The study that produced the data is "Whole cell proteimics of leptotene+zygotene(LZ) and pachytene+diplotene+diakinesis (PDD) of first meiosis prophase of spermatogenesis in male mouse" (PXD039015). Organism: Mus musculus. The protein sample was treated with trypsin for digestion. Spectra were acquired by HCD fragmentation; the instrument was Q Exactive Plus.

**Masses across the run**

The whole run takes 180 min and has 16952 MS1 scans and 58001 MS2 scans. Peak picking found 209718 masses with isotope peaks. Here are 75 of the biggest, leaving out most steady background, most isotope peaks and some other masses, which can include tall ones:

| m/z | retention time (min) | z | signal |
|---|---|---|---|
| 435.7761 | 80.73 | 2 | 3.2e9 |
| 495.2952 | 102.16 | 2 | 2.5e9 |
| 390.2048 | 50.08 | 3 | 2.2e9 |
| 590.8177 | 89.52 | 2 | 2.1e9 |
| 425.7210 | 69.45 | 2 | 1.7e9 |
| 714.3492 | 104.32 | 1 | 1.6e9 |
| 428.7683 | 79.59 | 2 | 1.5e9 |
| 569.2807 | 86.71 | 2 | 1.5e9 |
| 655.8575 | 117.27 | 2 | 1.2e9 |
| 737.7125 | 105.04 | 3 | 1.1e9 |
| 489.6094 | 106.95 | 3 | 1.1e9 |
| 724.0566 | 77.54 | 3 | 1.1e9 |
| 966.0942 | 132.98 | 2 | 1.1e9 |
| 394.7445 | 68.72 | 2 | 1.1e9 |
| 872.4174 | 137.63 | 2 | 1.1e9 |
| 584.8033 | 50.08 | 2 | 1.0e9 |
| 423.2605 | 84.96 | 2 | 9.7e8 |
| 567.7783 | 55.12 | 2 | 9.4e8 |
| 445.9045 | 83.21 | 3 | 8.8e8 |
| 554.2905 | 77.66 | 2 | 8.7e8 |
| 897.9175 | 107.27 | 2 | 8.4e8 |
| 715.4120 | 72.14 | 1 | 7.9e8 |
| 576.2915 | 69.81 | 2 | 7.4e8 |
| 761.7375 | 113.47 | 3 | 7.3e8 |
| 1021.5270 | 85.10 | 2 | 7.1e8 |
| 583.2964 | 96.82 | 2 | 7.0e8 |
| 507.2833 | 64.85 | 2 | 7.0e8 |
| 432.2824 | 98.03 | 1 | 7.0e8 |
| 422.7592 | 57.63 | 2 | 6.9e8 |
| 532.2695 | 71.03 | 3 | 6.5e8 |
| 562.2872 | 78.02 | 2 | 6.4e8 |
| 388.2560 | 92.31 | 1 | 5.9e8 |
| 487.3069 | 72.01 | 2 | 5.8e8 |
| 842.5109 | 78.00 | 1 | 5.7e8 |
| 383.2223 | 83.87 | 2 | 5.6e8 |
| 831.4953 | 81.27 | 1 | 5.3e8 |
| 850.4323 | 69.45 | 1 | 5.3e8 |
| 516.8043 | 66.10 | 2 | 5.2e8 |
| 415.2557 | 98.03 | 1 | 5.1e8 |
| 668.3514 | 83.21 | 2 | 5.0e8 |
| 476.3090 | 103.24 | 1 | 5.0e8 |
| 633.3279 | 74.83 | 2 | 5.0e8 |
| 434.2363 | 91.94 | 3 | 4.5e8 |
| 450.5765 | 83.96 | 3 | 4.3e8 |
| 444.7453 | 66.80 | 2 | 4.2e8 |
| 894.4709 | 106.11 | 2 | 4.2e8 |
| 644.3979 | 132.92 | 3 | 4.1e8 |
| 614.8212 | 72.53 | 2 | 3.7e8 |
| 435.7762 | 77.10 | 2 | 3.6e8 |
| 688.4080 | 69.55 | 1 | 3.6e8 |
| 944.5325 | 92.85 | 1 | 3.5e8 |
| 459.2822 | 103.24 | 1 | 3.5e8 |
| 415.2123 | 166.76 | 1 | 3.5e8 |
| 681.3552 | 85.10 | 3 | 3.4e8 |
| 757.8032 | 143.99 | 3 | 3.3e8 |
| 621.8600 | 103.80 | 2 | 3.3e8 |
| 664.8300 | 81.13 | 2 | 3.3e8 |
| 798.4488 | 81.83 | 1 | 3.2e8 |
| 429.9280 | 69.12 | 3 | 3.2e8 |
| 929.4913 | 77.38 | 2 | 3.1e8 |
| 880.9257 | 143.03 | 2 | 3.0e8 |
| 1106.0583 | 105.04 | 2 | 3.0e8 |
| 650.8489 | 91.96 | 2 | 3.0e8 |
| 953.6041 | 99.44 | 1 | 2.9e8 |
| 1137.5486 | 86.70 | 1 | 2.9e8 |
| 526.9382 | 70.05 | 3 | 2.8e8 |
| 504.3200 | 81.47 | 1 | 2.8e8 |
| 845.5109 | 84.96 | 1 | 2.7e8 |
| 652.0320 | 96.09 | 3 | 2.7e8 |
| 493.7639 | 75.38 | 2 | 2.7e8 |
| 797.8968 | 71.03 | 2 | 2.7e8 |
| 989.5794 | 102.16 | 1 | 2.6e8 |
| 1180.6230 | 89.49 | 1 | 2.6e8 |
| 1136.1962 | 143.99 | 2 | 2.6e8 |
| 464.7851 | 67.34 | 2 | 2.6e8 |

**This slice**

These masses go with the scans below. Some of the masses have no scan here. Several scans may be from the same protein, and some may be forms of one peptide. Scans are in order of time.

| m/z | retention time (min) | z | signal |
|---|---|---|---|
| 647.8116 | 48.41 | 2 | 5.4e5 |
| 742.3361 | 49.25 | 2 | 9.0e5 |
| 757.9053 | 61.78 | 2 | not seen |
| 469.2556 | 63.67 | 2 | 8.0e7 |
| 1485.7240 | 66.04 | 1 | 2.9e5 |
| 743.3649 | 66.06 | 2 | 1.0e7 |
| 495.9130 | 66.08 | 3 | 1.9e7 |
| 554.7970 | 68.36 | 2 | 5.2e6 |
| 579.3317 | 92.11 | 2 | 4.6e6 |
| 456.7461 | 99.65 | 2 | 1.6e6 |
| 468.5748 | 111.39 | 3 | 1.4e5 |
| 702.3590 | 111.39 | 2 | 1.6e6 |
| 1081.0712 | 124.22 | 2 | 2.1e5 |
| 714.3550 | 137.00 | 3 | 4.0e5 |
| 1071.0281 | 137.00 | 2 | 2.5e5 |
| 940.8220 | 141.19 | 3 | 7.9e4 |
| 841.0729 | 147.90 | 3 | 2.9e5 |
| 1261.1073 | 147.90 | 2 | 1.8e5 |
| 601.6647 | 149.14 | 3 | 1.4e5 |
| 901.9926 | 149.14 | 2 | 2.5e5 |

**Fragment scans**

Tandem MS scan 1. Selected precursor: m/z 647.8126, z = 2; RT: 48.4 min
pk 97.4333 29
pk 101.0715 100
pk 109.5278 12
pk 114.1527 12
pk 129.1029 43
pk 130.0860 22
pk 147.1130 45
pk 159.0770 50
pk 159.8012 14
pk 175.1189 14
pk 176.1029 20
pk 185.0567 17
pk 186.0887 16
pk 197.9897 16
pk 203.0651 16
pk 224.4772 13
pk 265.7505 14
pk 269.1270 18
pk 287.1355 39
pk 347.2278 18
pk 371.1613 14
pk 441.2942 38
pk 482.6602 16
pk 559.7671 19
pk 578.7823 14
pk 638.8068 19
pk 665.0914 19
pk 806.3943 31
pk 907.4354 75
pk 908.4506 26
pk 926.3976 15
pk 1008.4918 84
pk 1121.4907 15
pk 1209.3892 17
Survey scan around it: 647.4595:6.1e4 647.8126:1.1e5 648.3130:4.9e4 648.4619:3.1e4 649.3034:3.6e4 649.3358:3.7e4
Peak labels: {"147.1130": "y(1) +K", "347.2278": "y(3) +TV", "806.3943": "y(7)", "907.4354": "y(8) +T", "1008.4918": "y(9) +T", "159.0770": "b(2) +TG", "287.1355": "b(3) +Q", "129.1029": "y(1)-H2O", "130.0860": "y(1)-NH3", "559.7671": "y(10)-H2O(2+)", "269.1270": "b(3)-H2O", "371.1613": "b(4)-NH3", "638.8068": "precursor-H2O(2+)", "186.0887": "GQ internal", "101.0715": "imm. Q"}
Possible peptides: {"TGQTTNTEDTVK": "secure"}

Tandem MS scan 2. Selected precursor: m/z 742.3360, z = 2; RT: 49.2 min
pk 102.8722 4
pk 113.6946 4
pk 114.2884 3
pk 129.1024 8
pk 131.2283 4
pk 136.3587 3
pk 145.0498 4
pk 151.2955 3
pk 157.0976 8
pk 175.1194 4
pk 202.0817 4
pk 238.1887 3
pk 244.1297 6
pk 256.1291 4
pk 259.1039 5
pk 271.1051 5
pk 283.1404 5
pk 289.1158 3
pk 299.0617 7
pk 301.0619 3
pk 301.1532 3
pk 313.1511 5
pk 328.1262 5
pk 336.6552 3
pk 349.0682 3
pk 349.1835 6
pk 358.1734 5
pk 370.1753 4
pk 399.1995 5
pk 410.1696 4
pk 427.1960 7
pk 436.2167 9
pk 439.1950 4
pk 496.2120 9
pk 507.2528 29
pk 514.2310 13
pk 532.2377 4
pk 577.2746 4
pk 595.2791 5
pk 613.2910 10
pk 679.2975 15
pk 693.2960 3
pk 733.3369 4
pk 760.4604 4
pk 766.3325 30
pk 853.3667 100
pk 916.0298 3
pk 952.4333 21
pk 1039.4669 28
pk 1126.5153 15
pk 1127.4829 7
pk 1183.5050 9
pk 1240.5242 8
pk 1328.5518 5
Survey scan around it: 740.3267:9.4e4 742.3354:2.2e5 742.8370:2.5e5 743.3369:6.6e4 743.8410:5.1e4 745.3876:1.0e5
Peak labels: {"175.1194": "y(1) +R", "349.1835": "y(3) +SS", "436.2167": "y(4) +S", "507.2528": "y(5) +A", "679.2975": "y(7) +GD", "766.3325": "y(8) +S", "853.3667": "y(9) +S", "952.4333": "y(10) +V", "1039.4669": "y(11) +S", "157.0976": "b(2) +VG", "244.1297": "b(3) +S", "301.1532": "b(4) +G", "358.1734": "b(5) +G", "532.2377": "b(7) +SS", "283.1404": "b(4)-H2O", "427.1960": "b(6)-H2O", "514.2310": "b(7)-H2O", "613.2910": "b(8)-H2O", "129.1024": "a(2)", "733.3369": "precursor-H2O(2+)", "202.0817": "GSG internal", "259.1039": "GSGG internal", "289.1158": "SGGS internal"}
Possible peptides: {"VGSGGSSVSSGDASSSR": "secure"}

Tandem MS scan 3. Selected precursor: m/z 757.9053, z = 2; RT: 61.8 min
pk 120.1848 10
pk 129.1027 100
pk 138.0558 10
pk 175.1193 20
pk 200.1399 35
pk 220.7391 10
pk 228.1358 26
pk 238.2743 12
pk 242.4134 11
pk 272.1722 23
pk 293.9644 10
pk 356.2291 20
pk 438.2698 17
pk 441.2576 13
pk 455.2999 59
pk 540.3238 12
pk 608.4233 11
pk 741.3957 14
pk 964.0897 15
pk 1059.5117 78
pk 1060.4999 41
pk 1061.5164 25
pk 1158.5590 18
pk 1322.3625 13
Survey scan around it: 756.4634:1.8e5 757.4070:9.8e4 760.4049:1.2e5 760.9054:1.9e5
Peak labels: {"1059.5117": "y(10)", "228.1358": "b(2) +NL", "356.2291": "b(3) +K", "455.2999": "b(4) +V", "129.1027": "y(1)-H2O", "438.2698": "b(4)-NH3", "200.1399": "a(2)"}
Possible peptides: {"NLKVPSGQNAETQK via the M+1 peak": "uncertain"}

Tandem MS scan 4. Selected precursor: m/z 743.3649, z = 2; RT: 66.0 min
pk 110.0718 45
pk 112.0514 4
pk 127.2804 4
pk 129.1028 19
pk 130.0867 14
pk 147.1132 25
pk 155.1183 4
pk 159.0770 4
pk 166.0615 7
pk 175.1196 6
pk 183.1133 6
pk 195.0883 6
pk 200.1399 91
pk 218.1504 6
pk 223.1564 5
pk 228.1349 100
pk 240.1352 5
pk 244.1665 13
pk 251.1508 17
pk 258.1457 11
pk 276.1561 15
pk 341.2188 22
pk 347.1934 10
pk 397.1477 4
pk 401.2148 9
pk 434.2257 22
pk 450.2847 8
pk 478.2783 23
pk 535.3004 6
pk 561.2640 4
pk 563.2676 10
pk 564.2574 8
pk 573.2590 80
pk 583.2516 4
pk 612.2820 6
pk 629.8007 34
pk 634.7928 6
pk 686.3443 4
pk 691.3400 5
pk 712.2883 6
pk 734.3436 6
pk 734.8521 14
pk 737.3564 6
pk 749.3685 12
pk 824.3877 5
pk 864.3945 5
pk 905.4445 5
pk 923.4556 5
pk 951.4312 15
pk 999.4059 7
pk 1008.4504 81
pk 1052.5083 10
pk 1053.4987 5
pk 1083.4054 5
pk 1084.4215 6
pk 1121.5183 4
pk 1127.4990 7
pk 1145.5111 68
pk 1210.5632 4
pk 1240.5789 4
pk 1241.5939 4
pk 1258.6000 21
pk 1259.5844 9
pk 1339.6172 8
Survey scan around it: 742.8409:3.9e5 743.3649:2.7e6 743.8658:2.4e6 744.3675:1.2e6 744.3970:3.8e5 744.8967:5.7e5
Peak labels: {"147.1132": "y(1) +K", "276.1561": "y(2) +E", "347.1934": "y(3) +A", "434.2257": "y(4) +S", "563.2676": "y(5) +E", "749.3685": "y(7) +SV", "864.3945": "y(8) +D", "951.4312": "y(9) +S", "1008.4504": "y(10) +G", "1145.5111": "y(11) +H", "573.2590": "y(11)(2+)", "1258.6000": "y(12) +I", "629.8007": "y(12)(2+)", "686.3443": "y(13)(2+) +I", "228.1349": "b(2) +NI", "341.2188": "b(3) +I", "478.2783": "b(4) +H", "535.3004": "b(5) +G", "737.3564": "b(7) +SD", "824.3877": "b(8) +S", "923.4556": "b(9) +V", "1052.5083": "b(10) +E", "1210.5632": "b(12) +SA", "1339.6172": "b(13) +E", "129.1028": "y(1)-H2O", "130.0867": "y(1)-NH3", "258.1457": "y(2)-H2O", "1127.4990": "y(11)-H2O", "564.2574": "y(11)-H2O(2+)", "1240.5789": "y(12)-H2O", "905.4445": "b(9)-H2O", "1121.5183": "b(11)-H2O", "561.2640": "b(11)-H2O(2+)", "200.1399": "a(2)", "450.2847": "a(4)", "734.8521": "precursor-NH3(2+)", "159.0770": "SA internal", "195.0883": "HG internal", "223.1564": "IH-CO internal", "251.1508": "IH internal", "397.1477": "HGSD internal", "110.0718": "imm. H"}
Possible peptides: {"NIIHGSDSVESAEK": "secure"}

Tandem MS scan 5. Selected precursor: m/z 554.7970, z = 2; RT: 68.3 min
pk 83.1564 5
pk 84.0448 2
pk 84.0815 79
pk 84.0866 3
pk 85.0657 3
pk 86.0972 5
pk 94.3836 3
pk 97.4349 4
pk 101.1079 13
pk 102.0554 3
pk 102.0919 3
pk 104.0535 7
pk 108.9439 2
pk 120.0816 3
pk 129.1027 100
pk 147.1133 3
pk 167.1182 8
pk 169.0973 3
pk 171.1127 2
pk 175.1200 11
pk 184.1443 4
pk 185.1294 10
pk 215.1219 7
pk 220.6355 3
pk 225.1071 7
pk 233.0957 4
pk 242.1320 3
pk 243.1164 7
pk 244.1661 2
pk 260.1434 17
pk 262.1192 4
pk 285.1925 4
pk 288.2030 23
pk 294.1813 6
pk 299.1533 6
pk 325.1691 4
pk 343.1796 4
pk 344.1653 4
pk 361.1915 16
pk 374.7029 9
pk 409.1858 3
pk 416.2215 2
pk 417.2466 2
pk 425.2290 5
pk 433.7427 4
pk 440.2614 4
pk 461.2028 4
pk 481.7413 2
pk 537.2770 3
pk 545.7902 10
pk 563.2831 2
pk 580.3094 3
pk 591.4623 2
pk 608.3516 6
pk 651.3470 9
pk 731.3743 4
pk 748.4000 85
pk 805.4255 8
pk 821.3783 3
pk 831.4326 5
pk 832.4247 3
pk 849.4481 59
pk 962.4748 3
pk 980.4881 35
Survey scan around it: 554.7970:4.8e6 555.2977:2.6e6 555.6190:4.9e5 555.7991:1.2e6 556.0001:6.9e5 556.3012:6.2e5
Peak labels: {"175.1200": "y(1) +R", "288.2030": "y(2) +I", "417.2466": "y(3) +E", "580.3094": "y(4) +Y", "651.3470": "y(5) +A", "748.4000": "y(6) +P", "374.7029": "y(6)(2+)", "849.4481": "y(7) +T", "425.2290": "y(7)(2+)", "980.4881": "y(8) +M", "260.1434": "b(2) +KM", "361.1915": "b(3) +T", "563.2831": "y(4)-NH3", "731.3743": "y(6)-NH3", "831.4326": "y(7)-H2O", "832.4247": "y(7)-NH3", "416.2215": "y(7)-H2O(2+)", "962.4748": "y(8)-H2O", "481.7413": "y(8)-H2O(2+)", "242.1320": "b(2)-H2O", "243.1164": "b(2)-NH3", "343.1796": "b(3)-H2O", "344.1653": "b(3)-NH3", "101.1079": "a(1)", "545.7902": "precursor-H2O(2+)", "169.0973": "PA internal", "233.0957": "MT internal", "461.2028": "PAYE internal", "84.0448": "imm. E-H2O", "84.0815": "imm. K-NH3", "86.0972": "imm. L/I", "102.0554": "imm. E", "104.0535": "imm. M"}
Possible peptides: {"KMTPAYEIR": "secure"}

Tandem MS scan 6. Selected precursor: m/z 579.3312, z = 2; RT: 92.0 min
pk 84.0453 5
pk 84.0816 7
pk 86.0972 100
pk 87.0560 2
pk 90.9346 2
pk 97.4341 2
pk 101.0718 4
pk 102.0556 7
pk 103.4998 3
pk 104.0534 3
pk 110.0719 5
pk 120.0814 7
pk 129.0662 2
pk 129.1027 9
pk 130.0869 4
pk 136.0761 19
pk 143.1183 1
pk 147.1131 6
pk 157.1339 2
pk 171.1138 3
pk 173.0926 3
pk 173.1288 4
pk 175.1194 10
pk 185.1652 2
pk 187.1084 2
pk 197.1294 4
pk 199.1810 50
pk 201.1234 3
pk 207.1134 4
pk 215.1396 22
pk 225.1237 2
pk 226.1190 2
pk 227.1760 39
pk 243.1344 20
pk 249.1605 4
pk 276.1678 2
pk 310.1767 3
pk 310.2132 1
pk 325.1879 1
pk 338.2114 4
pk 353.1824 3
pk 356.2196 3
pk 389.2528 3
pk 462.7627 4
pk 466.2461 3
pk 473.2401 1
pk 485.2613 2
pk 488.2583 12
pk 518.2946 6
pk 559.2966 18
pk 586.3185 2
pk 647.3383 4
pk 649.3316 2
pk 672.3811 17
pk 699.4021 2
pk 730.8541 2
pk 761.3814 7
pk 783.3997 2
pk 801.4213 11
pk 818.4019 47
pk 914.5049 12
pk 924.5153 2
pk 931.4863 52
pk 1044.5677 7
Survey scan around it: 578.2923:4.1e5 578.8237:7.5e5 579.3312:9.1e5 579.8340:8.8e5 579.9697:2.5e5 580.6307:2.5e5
Peak labels: {"175.1194": "y(1) +R", "276.1678": "y(2) +T", "389.2528": "y(3) +L", "518.2946": "y(4) +E", "647.3383": "y(5) +E", "761.3814": "y(6) +N", "818.4019": "y(7) +G", "931.4863": "y(8) +I", "466.2461": "y(8)(2+)", "1044.5677": "y(9) +L", "227.1760": "b(2) +IL", "199.1810": "a(2)", "143.1183": "IG-CO internal", "171.1138": "IG internal", "197.1294": "LT-H2O internal", "215.1396": "LT internal", "225.1237": "EL-H2O internal", "243.1344": "EL internal", "84.0453": "imm. E-H2O", "86.0972": "imm. L/I", "87.0560": "imm. N", "102.0556": "imm. E"}
Possible peptides: {"ILIGNEELTR": "secure"}

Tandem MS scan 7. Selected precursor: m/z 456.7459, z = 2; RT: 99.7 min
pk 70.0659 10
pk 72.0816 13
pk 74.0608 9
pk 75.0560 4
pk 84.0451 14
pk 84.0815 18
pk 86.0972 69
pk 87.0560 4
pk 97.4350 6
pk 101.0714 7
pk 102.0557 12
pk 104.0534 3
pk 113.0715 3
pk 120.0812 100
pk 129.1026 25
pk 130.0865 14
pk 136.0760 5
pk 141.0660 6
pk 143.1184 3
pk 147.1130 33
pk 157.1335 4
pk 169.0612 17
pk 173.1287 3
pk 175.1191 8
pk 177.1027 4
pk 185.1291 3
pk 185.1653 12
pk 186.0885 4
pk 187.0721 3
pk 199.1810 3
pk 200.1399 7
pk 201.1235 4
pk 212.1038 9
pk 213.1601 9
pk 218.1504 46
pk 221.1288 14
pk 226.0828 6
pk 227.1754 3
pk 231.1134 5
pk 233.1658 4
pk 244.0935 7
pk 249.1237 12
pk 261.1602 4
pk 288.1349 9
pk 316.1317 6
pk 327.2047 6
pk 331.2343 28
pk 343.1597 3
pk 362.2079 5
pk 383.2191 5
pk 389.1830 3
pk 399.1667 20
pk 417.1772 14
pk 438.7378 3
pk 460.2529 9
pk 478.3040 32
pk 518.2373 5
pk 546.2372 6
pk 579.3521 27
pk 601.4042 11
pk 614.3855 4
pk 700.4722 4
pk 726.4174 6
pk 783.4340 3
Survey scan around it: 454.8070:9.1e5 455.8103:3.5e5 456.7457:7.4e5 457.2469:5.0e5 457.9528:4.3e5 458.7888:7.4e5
Peak labels: {"147.1130": "y(1) +K", "218.1504": "y(2) +A", "331.2343": "y(3) +L", "478.3040": "y(4) +F", "579.3521": "y(5) +T", "726.4174": "y(6) +F", "783.4340": "y(7) +G", "187.0721": "b(2) +EG", "129.1026": "y(1)-H2O", "130.0865": "y(1)-NH3", "200.1399": "y(2)-H2O", "201.1235": "y(2)-NH3", "383.2191": "y(7)-H2O(2+)", "169.0612": "b(2)-H2O", "316.1317": "b(3)-H2O", "417.1772": "b(4)-H2O", "102.0557": "a(1)", "157.1335": "LA-CO internal", "185.1291": "LA internal", "221.1288": "FT-CO internal", "231.1134": "FT-H2O internal", "233.1658": "FL-CO internal", "249.1237": "FT internal", "261.1602": "FL internal", "362.2079": "TFL internal", "74.0608": "imm. T", "84.0451": "imm. E-H2O", "84.0815": "imm. K-NH3", "86.0972": "imm. L/I", "120.0812": "imm. F"}
Possible peptides: {"EGFTFLAK": "secure"}

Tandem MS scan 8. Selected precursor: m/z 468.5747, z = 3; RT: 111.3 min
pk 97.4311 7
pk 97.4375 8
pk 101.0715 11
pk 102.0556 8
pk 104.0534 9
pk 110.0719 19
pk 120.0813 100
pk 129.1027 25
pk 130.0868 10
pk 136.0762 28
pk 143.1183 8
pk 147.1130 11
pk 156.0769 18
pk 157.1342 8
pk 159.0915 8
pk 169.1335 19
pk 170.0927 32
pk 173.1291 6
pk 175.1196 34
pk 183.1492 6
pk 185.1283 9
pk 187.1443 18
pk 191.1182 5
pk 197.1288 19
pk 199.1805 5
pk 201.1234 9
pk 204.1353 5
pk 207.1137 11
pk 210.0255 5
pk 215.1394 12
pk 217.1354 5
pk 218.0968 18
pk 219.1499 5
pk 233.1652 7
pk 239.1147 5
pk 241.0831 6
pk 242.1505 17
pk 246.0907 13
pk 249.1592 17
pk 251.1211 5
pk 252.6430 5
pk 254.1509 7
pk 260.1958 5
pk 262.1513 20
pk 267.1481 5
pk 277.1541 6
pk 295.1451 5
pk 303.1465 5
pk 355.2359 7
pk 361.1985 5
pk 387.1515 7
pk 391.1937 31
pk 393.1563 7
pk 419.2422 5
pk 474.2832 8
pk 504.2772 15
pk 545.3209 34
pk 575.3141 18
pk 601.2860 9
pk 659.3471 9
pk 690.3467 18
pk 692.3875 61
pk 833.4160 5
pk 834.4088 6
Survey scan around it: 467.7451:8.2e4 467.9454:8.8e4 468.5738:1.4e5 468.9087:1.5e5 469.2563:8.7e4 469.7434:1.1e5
Peak labels: {"175.1196": "y(1) +R", "262.1513": "y(2) +S", "391.1937": "y(3) +E", "504.2772": "y(4) +L", "252.6430": "y(4)(2+)", "575.3141": "y(5) +A", "690.3467": "y(6) +D", "215.1394": "b(2) +TL", "601.2860": "b(5) +QEE", "197.1288": "b(2)-H2O", "187.1443": "a(2)", "387.1515": "QEE internal", "101.0715": "imm. Q", "102.0556": "imm. E"}
Possible peptides: {"TLQEEIDALESR": "secure"}

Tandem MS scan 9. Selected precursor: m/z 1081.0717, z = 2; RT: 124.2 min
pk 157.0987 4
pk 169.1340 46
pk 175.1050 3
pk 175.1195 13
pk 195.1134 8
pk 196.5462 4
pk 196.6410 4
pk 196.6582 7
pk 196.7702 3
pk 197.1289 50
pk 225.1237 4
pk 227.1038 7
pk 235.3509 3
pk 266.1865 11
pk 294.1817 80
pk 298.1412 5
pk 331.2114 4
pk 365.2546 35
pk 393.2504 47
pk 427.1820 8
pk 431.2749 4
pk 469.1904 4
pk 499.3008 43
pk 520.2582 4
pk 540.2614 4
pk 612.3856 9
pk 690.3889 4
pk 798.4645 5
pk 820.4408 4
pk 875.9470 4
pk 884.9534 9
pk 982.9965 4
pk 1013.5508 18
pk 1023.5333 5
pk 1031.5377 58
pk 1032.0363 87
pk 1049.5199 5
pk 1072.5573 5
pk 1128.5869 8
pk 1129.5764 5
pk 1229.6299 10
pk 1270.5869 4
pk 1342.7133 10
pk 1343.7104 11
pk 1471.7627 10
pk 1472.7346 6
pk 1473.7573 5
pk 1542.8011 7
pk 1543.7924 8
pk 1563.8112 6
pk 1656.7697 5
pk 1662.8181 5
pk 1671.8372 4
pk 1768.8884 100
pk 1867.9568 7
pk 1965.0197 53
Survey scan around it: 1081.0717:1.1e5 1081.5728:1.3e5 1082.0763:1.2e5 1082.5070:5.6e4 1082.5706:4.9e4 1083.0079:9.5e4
Peak labels: {"175.1195": "y(1) +R", "331.2114": "y(3) +GV", "499.3008": "y(5) +PA", "612.3856": "y(6) +L", "798.4645": "y(7) +W", "1013.5508": "y(9) +QS", "1128.5869": "y(10) +D", "1229.6299": "y(11) +T", "1342.7133": "y(12) +L", "1471.7627": "y(13) +E", "1542.8011": "y(14) +A", "1671.8372": "y(15) +E", "1768.8884": "y(16) +P", "884.9534": "y(16)(2+)", "1867.9568": "y(17) +V", "1965.0197": "y(18) +P", "1031.5377": "y(19)(2+) +P", "197.1289": "b(2) +VP", "294.1817": "b(3) +P", "393.2504": "b(4) +V", "690.3889": "b(7) +PEA", "875.9470": "y(16)-H2O(2+)", "169.1340": "a(2)", "266.1865": "a(3)", "365.2546": "a(4)", "1072.5573": "precursor-NH3(2+)", "157.0987": "GV internal", "195.1134": "PP internal", "227.1038": "PE internal", "298.1412": "PEA internal", "427.1820": "PEAE internal", "1032.0363": "y(19)(2+) M+1", "1343.7104": "y(12) M+1", "1543.7924": "y(14) M+1"}
Possible peptides: {"VPPVPEAELTDQSWLPAGVR": "secure"}

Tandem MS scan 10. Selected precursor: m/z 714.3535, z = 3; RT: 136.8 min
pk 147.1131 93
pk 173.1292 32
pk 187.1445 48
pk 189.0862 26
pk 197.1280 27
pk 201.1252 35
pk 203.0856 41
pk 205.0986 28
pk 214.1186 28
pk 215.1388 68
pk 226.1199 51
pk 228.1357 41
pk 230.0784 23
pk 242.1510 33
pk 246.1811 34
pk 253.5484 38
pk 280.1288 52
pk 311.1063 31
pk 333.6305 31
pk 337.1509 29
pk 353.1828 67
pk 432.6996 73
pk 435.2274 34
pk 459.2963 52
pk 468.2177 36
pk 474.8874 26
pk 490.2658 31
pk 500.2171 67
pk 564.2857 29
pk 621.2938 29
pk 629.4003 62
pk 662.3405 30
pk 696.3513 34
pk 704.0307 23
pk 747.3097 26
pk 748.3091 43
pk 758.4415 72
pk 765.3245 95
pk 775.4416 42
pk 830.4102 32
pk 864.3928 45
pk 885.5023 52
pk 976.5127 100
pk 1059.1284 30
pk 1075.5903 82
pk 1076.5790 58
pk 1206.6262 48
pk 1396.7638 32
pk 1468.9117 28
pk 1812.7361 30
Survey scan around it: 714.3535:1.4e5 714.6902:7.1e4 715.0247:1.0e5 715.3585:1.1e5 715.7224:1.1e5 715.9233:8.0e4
Peak labels: {"147.1131": "y(1) +K", "246.1811": "y(2) +V", "173.1292": "y(3)(2+) +V", "459.2963": "y(4) +N", "629.4003": "y(6) +GL", "758.4415": "y(7) +E", "976.5127": "y(8) +W(+31.99)", "1075.5903": "y(9) +V", "1206.6262": "y(10) +M", "311.1063": "b(2) +YM(+15.99)", "765.3245": "b(7)", "864.3928": "b(8) +V", "747.3097": "b(7)-H2O"}
Possible peptides: {"YM(+15.99)NSGPVVAMVW(+31.99)EGLNVVK": "probable"}

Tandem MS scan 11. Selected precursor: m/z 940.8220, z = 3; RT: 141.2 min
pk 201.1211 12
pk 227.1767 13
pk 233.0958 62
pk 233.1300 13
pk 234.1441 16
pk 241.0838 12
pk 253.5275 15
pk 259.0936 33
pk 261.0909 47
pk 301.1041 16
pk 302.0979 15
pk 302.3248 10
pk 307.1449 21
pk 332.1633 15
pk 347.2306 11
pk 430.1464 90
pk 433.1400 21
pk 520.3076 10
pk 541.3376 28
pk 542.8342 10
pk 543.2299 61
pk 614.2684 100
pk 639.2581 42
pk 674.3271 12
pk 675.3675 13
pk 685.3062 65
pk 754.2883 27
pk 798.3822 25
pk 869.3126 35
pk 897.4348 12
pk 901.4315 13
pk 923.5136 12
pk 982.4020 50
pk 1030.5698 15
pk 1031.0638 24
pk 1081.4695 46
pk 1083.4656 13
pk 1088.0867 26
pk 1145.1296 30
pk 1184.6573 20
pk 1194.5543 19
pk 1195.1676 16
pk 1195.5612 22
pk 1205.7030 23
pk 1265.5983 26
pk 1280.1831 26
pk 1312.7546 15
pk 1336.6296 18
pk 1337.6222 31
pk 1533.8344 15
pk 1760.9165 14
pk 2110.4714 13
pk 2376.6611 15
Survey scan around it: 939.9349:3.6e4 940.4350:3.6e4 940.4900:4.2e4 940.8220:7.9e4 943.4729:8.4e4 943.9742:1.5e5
Peak labels: {"234.1441": "y(2) +SK", "347.2306": "y(3) +L", "675.3675": "y(6) +EQA", "1030.5698": "y(9) +LLE", "1184.6573": "y(11) +GP", "1312.7546": "y(12) +K", "923.5136": "y(17)(2+)", "1088.0867": "y(20)(2+) +DTL", "1280.1831": "y(24)(2+)", "261.0909": "b(2) +ME", "433.1400": "b(4) +GD", "201.1211": "y(4)-NH3(2+)", "233.0958": "a(2)", "302.0979": "EGD internal"}
Possible peptides: {"MEGDVLDTLEALGYKGPLLEEQALSK via the M+1 peak": "probable"}

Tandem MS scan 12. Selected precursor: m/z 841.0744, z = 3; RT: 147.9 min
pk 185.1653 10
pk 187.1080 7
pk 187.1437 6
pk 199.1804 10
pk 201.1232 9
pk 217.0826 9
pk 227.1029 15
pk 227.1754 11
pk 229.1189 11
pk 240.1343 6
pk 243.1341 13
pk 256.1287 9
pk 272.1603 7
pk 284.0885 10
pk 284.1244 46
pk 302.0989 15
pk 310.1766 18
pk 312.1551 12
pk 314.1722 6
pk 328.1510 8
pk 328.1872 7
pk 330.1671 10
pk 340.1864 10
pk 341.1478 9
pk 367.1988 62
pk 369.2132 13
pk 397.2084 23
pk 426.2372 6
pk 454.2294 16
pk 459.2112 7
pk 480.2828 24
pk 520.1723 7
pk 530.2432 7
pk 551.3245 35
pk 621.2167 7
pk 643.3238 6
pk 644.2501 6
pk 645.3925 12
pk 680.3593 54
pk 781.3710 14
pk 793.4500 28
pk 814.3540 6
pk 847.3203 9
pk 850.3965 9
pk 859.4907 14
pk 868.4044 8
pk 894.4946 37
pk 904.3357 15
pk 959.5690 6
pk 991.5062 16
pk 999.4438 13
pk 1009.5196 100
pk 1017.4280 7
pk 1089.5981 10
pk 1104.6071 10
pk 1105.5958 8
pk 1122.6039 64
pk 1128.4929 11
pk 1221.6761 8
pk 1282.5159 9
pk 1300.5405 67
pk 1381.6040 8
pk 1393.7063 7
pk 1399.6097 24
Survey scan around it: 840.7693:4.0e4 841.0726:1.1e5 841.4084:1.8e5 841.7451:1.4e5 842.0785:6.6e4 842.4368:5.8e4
Peak labels: {"310.1766": "y(2) +YK", "367.1988": "y(3) +G", "480.2828": "y(4) +L", "551.3245": "y(5) +A", "680.3593": "y(6) +E", "793.4500": "y(7) +L", "894.4946": "y(8) +T", "1009.5196": "y(9) +D", "1122.6039": "y(10) +L", "1221.6761": "y(11) +V", "1393.7063": "y(13) +GD", "284.1244": "b(3) +GPE", "397.2084": "b(4) +L", "454.2294": "b(5) +G", "781.3710": "b(8) +PET", "868.4044": "b(9) +S", "999.4438": "b(10) +M", "1128.4929": "b(11) +E", "1300.5405": "b(13) +GD", "1399.6097": "b(14) +V", "991.5062": "y(9)-H2O", "1104.6071": "y(10)-H2O", "850.3965": "b(9)-H2O", "1282.5159": "b(13)-H2O", "1381.6040": "b(14)-H2O", "256.1287": "a(3)", "369.2132": "a(4)", "426.2372": "a(5)", "201.1232": "LD-CO internal", "217.0826": "DT internal", "227.1029": "PE internal", "229.1189": "LD internal", "243.1341": "EL internal", "284.0885": "EGD-H2O internal", "302.0989": "EGD internal", "312.1551": "LDT-H2O internal", "314.1722": "LEA internal", "328.1510": "PET internal", "328.1872": "DVL internal", "330.1671": "LDT internal", "340.1864": "PEL internal", "459.2112": "DTLE internal"}
Possible peptides: {"GPELGPETSMEGDVLDTLEALGYK": "secure"}

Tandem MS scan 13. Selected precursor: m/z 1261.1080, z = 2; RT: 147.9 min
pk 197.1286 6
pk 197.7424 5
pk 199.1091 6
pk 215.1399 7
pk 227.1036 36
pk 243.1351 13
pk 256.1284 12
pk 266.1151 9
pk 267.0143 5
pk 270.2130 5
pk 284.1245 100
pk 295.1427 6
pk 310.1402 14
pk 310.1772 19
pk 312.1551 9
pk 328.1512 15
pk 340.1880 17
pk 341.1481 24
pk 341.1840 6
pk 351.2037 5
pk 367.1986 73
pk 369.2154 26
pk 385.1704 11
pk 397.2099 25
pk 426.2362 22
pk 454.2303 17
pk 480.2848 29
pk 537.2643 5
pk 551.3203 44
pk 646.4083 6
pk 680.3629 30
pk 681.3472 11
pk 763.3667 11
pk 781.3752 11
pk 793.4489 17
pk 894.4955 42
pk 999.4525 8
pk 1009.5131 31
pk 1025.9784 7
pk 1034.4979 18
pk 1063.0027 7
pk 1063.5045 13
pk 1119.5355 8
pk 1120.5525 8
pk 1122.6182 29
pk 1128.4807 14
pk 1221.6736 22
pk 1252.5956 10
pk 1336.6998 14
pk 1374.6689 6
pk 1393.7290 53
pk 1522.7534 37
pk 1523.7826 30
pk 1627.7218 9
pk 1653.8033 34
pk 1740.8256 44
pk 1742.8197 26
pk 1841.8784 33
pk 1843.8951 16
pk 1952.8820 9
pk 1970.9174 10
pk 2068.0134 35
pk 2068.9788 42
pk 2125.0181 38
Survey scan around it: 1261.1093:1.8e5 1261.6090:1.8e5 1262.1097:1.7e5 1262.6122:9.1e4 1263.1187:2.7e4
The same neutral mass as scan 12, at another charge and at about the same time. The peaks in common include that scan's y(5), y(6), y(7), y(8), y(9), y(10), y(11) and y(13).
Peak labels: {"310.1772": "y(2) +YK", "367.1986": "y(3) +G", "480.2848": "y(4) +L", "551.3203": "y(5) +A", "680.3629": "y(6) +E", "793.4489": "y(7) +L", "894.4955": "y(8) +T", "1009.5131": "y(9) +D", "1122.6182": "y(10) +L", "1221.6736": "y(11) +V", "1336.6998": "y(12) +D", "1393.7290": "y(13) +G", "1522.7534": "y(14) +E", "1653.8033": "y(15) +M", "1740.8256": "y(16) +S", "2068.0134": "y(19) +PET", "1034.4979": "y(19)(2+)", "2125.0181": "y(20) +G", "1063.0027": "y(20)(2+)", "1119.5355": "y(21)(2+) +L", "284.1245": "b(3) +GPE", "397.2099": "b(4) +L", "454.2303": "b(5) +G", "781.3752": "b(8) +PET", "999.4525": "b(10) +SM", "1128.4807": "b(11) +E", "1627.7218": "b(16)", "1841.8784": "b(18) +TL", "1970.9174": "b(19) +E", "1025.9784": "y(19)-NH3(2+)", "266.1151": "b(3)-H2O", "763.3667": "b(8)-H2O", "1952.8820": "b(19)-H2O", "256.1284": "a(3)", "369.2154": "a(4)", "426.2362": "a(5)", "1252.5956": "precursor-NH3(2+)", "197.1286": "TL-H2O internal", "199.1091": "PE-CO internal", "215.1399": "TL internal", "227.1036": "PE internal", "243.1351": "EL internal", "310.1402": "PET-H2O internal", "328.1512": "PET internal", "340.1880": "PEL internal", "385.1704": "GPET internal", "1063.5045": "y(20)(2+) M+1"}
Possible peptides: {"GPELGPETSMEGDVLDTLEALGYK": "secure"}

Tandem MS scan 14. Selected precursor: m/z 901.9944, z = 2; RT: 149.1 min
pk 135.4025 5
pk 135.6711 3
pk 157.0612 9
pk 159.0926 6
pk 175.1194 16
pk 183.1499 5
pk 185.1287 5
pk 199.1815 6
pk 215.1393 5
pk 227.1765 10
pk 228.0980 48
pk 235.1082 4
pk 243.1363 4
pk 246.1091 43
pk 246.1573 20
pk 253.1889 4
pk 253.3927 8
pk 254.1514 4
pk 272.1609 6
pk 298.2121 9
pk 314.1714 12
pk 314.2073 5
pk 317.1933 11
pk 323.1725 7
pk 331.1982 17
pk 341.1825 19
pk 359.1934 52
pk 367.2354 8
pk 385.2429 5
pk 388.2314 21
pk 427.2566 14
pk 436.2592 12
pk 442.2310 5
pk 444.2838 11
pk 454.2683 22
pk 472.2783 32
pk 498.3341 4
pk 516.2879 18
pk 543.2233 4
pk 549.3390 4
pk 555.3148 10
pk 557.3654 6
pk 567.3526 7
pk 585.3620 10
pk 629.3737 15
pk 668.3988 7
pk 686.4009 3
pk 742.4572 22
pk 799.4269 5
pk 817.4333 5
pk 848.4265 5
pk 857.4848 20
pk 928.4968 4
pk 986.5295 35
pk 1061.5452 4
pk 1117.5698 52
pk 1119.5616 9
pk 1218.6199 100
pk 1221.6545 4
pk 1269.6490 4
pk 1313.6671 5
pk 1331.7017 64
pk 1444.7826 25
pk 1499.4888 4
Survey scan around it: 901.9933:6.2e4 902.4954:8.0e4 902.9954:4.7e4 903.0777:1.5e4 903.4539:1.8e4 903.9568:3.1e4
Peak labels: {"175.1194": "y(1) +R", "246.1573": "y(2) +A", "317.1933": "y(3) +A", "388.2314": "y(4) +A", "516.2879": "y(5) +Q", "629.3737": "y(6) +L", "742.4572": "y(7) +L", "857.4848": "y(8) +D", "986.5295": "y(9) +E", "1117.5698": "y(10) +M", "1218.6199": "y(11) +T", "1331.7017": "y(12) +L", "1444.7826": "y(13) +L", "246.1091": "b(3) +SSA", "359.1934": "b(4) +L", "472.2783": "b(5) +L", "585.3620": "b(6) +L", "157.0612": "b(2)-H2O", "228.0980": "b(3)-H2O", "341.1825": "b(4)-H2O", "454.2683": "b(5)-H2O", "567.3526": "b(6)-H2O", "668.3988": "b(7)-H2O", "331.1982": "a(4)", "444.2838": "a(5)", "557.3654": "a(6)", "185.1287": "AL internal", "199.1815": "LL-CO internal", "215.1393": "LT internal", "227.1765": "LL internal", "254.1514": "SAL-H2O internal", "272.1609": "SAL internal", "298.2121": "ALL internal", "385.2429": "SALL internal"}
Possible peptides: {"SSALLLTMEDLLQAAAR": "secure"}

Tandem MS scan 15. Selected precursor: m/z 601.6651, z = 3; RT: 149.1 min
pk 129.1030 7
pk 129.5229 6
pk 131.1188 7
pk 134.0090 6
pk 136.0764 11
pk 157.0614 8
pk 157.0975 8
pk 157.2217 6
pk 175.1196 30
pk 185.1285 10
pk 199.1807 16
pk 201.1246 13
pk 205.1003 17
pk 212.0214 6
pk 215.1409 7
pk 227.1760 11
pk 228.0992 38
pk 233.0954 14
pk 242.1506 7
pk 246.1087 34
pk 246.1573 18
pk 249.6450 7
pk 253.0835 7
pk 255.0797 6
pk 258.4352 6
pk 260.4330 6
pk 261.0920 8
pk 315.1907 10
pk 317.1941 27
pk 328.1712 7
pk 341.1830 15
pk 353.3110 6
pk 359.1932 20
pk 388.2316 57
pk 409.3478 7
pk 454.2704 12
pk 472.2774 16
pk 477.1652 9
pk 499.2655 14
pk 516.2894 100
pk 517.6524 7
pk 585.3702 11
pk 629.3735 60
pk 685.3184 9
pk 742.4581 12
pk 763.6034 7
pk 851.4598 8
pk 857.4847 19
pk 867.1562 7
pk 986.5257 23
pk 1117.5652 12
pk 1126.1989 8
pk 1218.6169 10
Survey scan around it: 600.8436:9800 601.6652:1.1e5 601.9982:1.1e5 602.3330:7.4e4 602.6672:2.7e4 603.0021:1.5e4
The same neutral mass as scan 14, at another charge and at about the same time. Recurring here: that scan's y(4), y(5), y(6), y(7), y(8), y(9), y(10) and y(11).
Peak labels: {"175.1196": "y(1) +R", "246.1573": "y(2) +A", "317.1941": "y(3) +A", "388.2316": "y(4) +A", "516.2894": "y(5) +Q", "629.3735": "y(6) +L", "315.1907": "y(6)(2+)", "742.4581": "y(7) +L", "857.4847": "y(8) +D", "986.5257": "y(9) +E", "1117.5652": "y(10) +M", "1218.6169": "y(11) +T", "246.1087": "b(3) +SSA", "359.1932": "b(4) +L", "472.2774": "b(5) +L", "499.2655": "y(5)-NH3", "157.0614": "b(2)-H2O", "228.0992": "b(3)-H2O", "341.1830": "b(4)-H2O", "454.2704": "b(5)-H2O", "185.1285": "AL internal", "199.1807": "LL-CO internal", "205.1003": "TM-CO internal", "215.1409": "LT internal", "227.1760": "LL internal", "233.0954": "TM internal", "242.1506": "LQ internal", "261.0920": "ME internal", "477.1652": "TMED internal"}
Possible peptides: {"SSALLLTMEDLLQAAAR": "secure"}

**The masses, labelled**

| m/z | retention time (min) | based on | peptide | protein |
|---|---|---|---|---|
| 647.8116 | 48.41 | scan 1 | TGQTTNTEDTVK | Prdm9 |
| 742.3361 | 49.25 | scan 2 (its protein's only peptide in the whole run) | VGSGGSSVSSGDASSSR | Trim41 (rests on one peptide) |
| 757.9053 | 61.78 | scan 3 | NLKVPSGQNAETQK via the M+1 peak (uncertain) | Naa50, if the peptide is right |
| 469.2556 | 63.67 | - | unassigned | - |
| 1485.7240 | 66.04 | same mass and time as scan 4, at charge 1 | NIIHGSDSVESAEK | a variant or close relative of Nme1 |
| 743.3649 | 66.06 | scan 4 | NIIHGSDSVESAEK | a variant or close relative of Nme1 |
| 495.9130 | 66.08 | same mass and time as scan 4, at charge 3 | NIIHGSDSVESAEK | a variant or close relative of Nme1 |
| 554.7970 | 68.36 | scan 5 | KMTPAYEIR | Dhx9 |
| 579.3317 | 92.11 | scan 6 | ILIGNEELTR | Thoc1 |
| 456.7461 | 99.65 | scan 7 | EGFTFLAK | Atg7 |
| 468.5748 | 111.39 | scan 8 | TLQEEIDALESR | Pfdn4 |
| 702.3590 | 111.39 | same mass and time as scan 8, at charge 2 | TLQEEIDALESR | Pfdn4 |
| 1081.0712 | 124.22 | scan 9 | VPPVPEAELTDQSWLPAGVR | Nol6 |
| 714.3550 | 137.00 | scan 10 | YM(+15.99)NSGPVVAMVW(+31.99)EGLNVVK | a variant or close relative of Nme1 |
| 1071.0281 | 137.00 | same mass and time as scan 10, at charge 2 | YM(+15.99)NSGPVVAMVW(+31.99)EGLNVVK | a variant or close relative of Nme1 |
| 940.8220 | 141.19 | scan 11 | MEGDVLDTLEALGYKGPLLEEQALSK via the M+1 peak | Fam98b |
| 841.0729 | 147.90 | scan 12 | GPELGPETSMEGDVLDTLEALGYK | Fam98b |
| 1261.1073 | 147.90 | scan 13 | GPELGPETSMEGDVLDTLEALGYK | Fam98b |
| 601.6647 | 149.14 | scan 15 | SSALLLTMEDLLQAAAR | Pex6 |
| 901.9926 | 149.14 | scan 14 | SSALLLTMEDLLQAAAR | Pex6 |

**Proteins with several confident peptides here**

- Scans 4 and 10: 2 peptides of Nucleoside diphosphate kinase A (Nme1, P15532) or of its close relatives.
- Scans 11, 12 and 13: 2 peptides of Protein FAM98B (Fam98b, Q80VD1). These scans cover residues 3-37 of its 429 residues.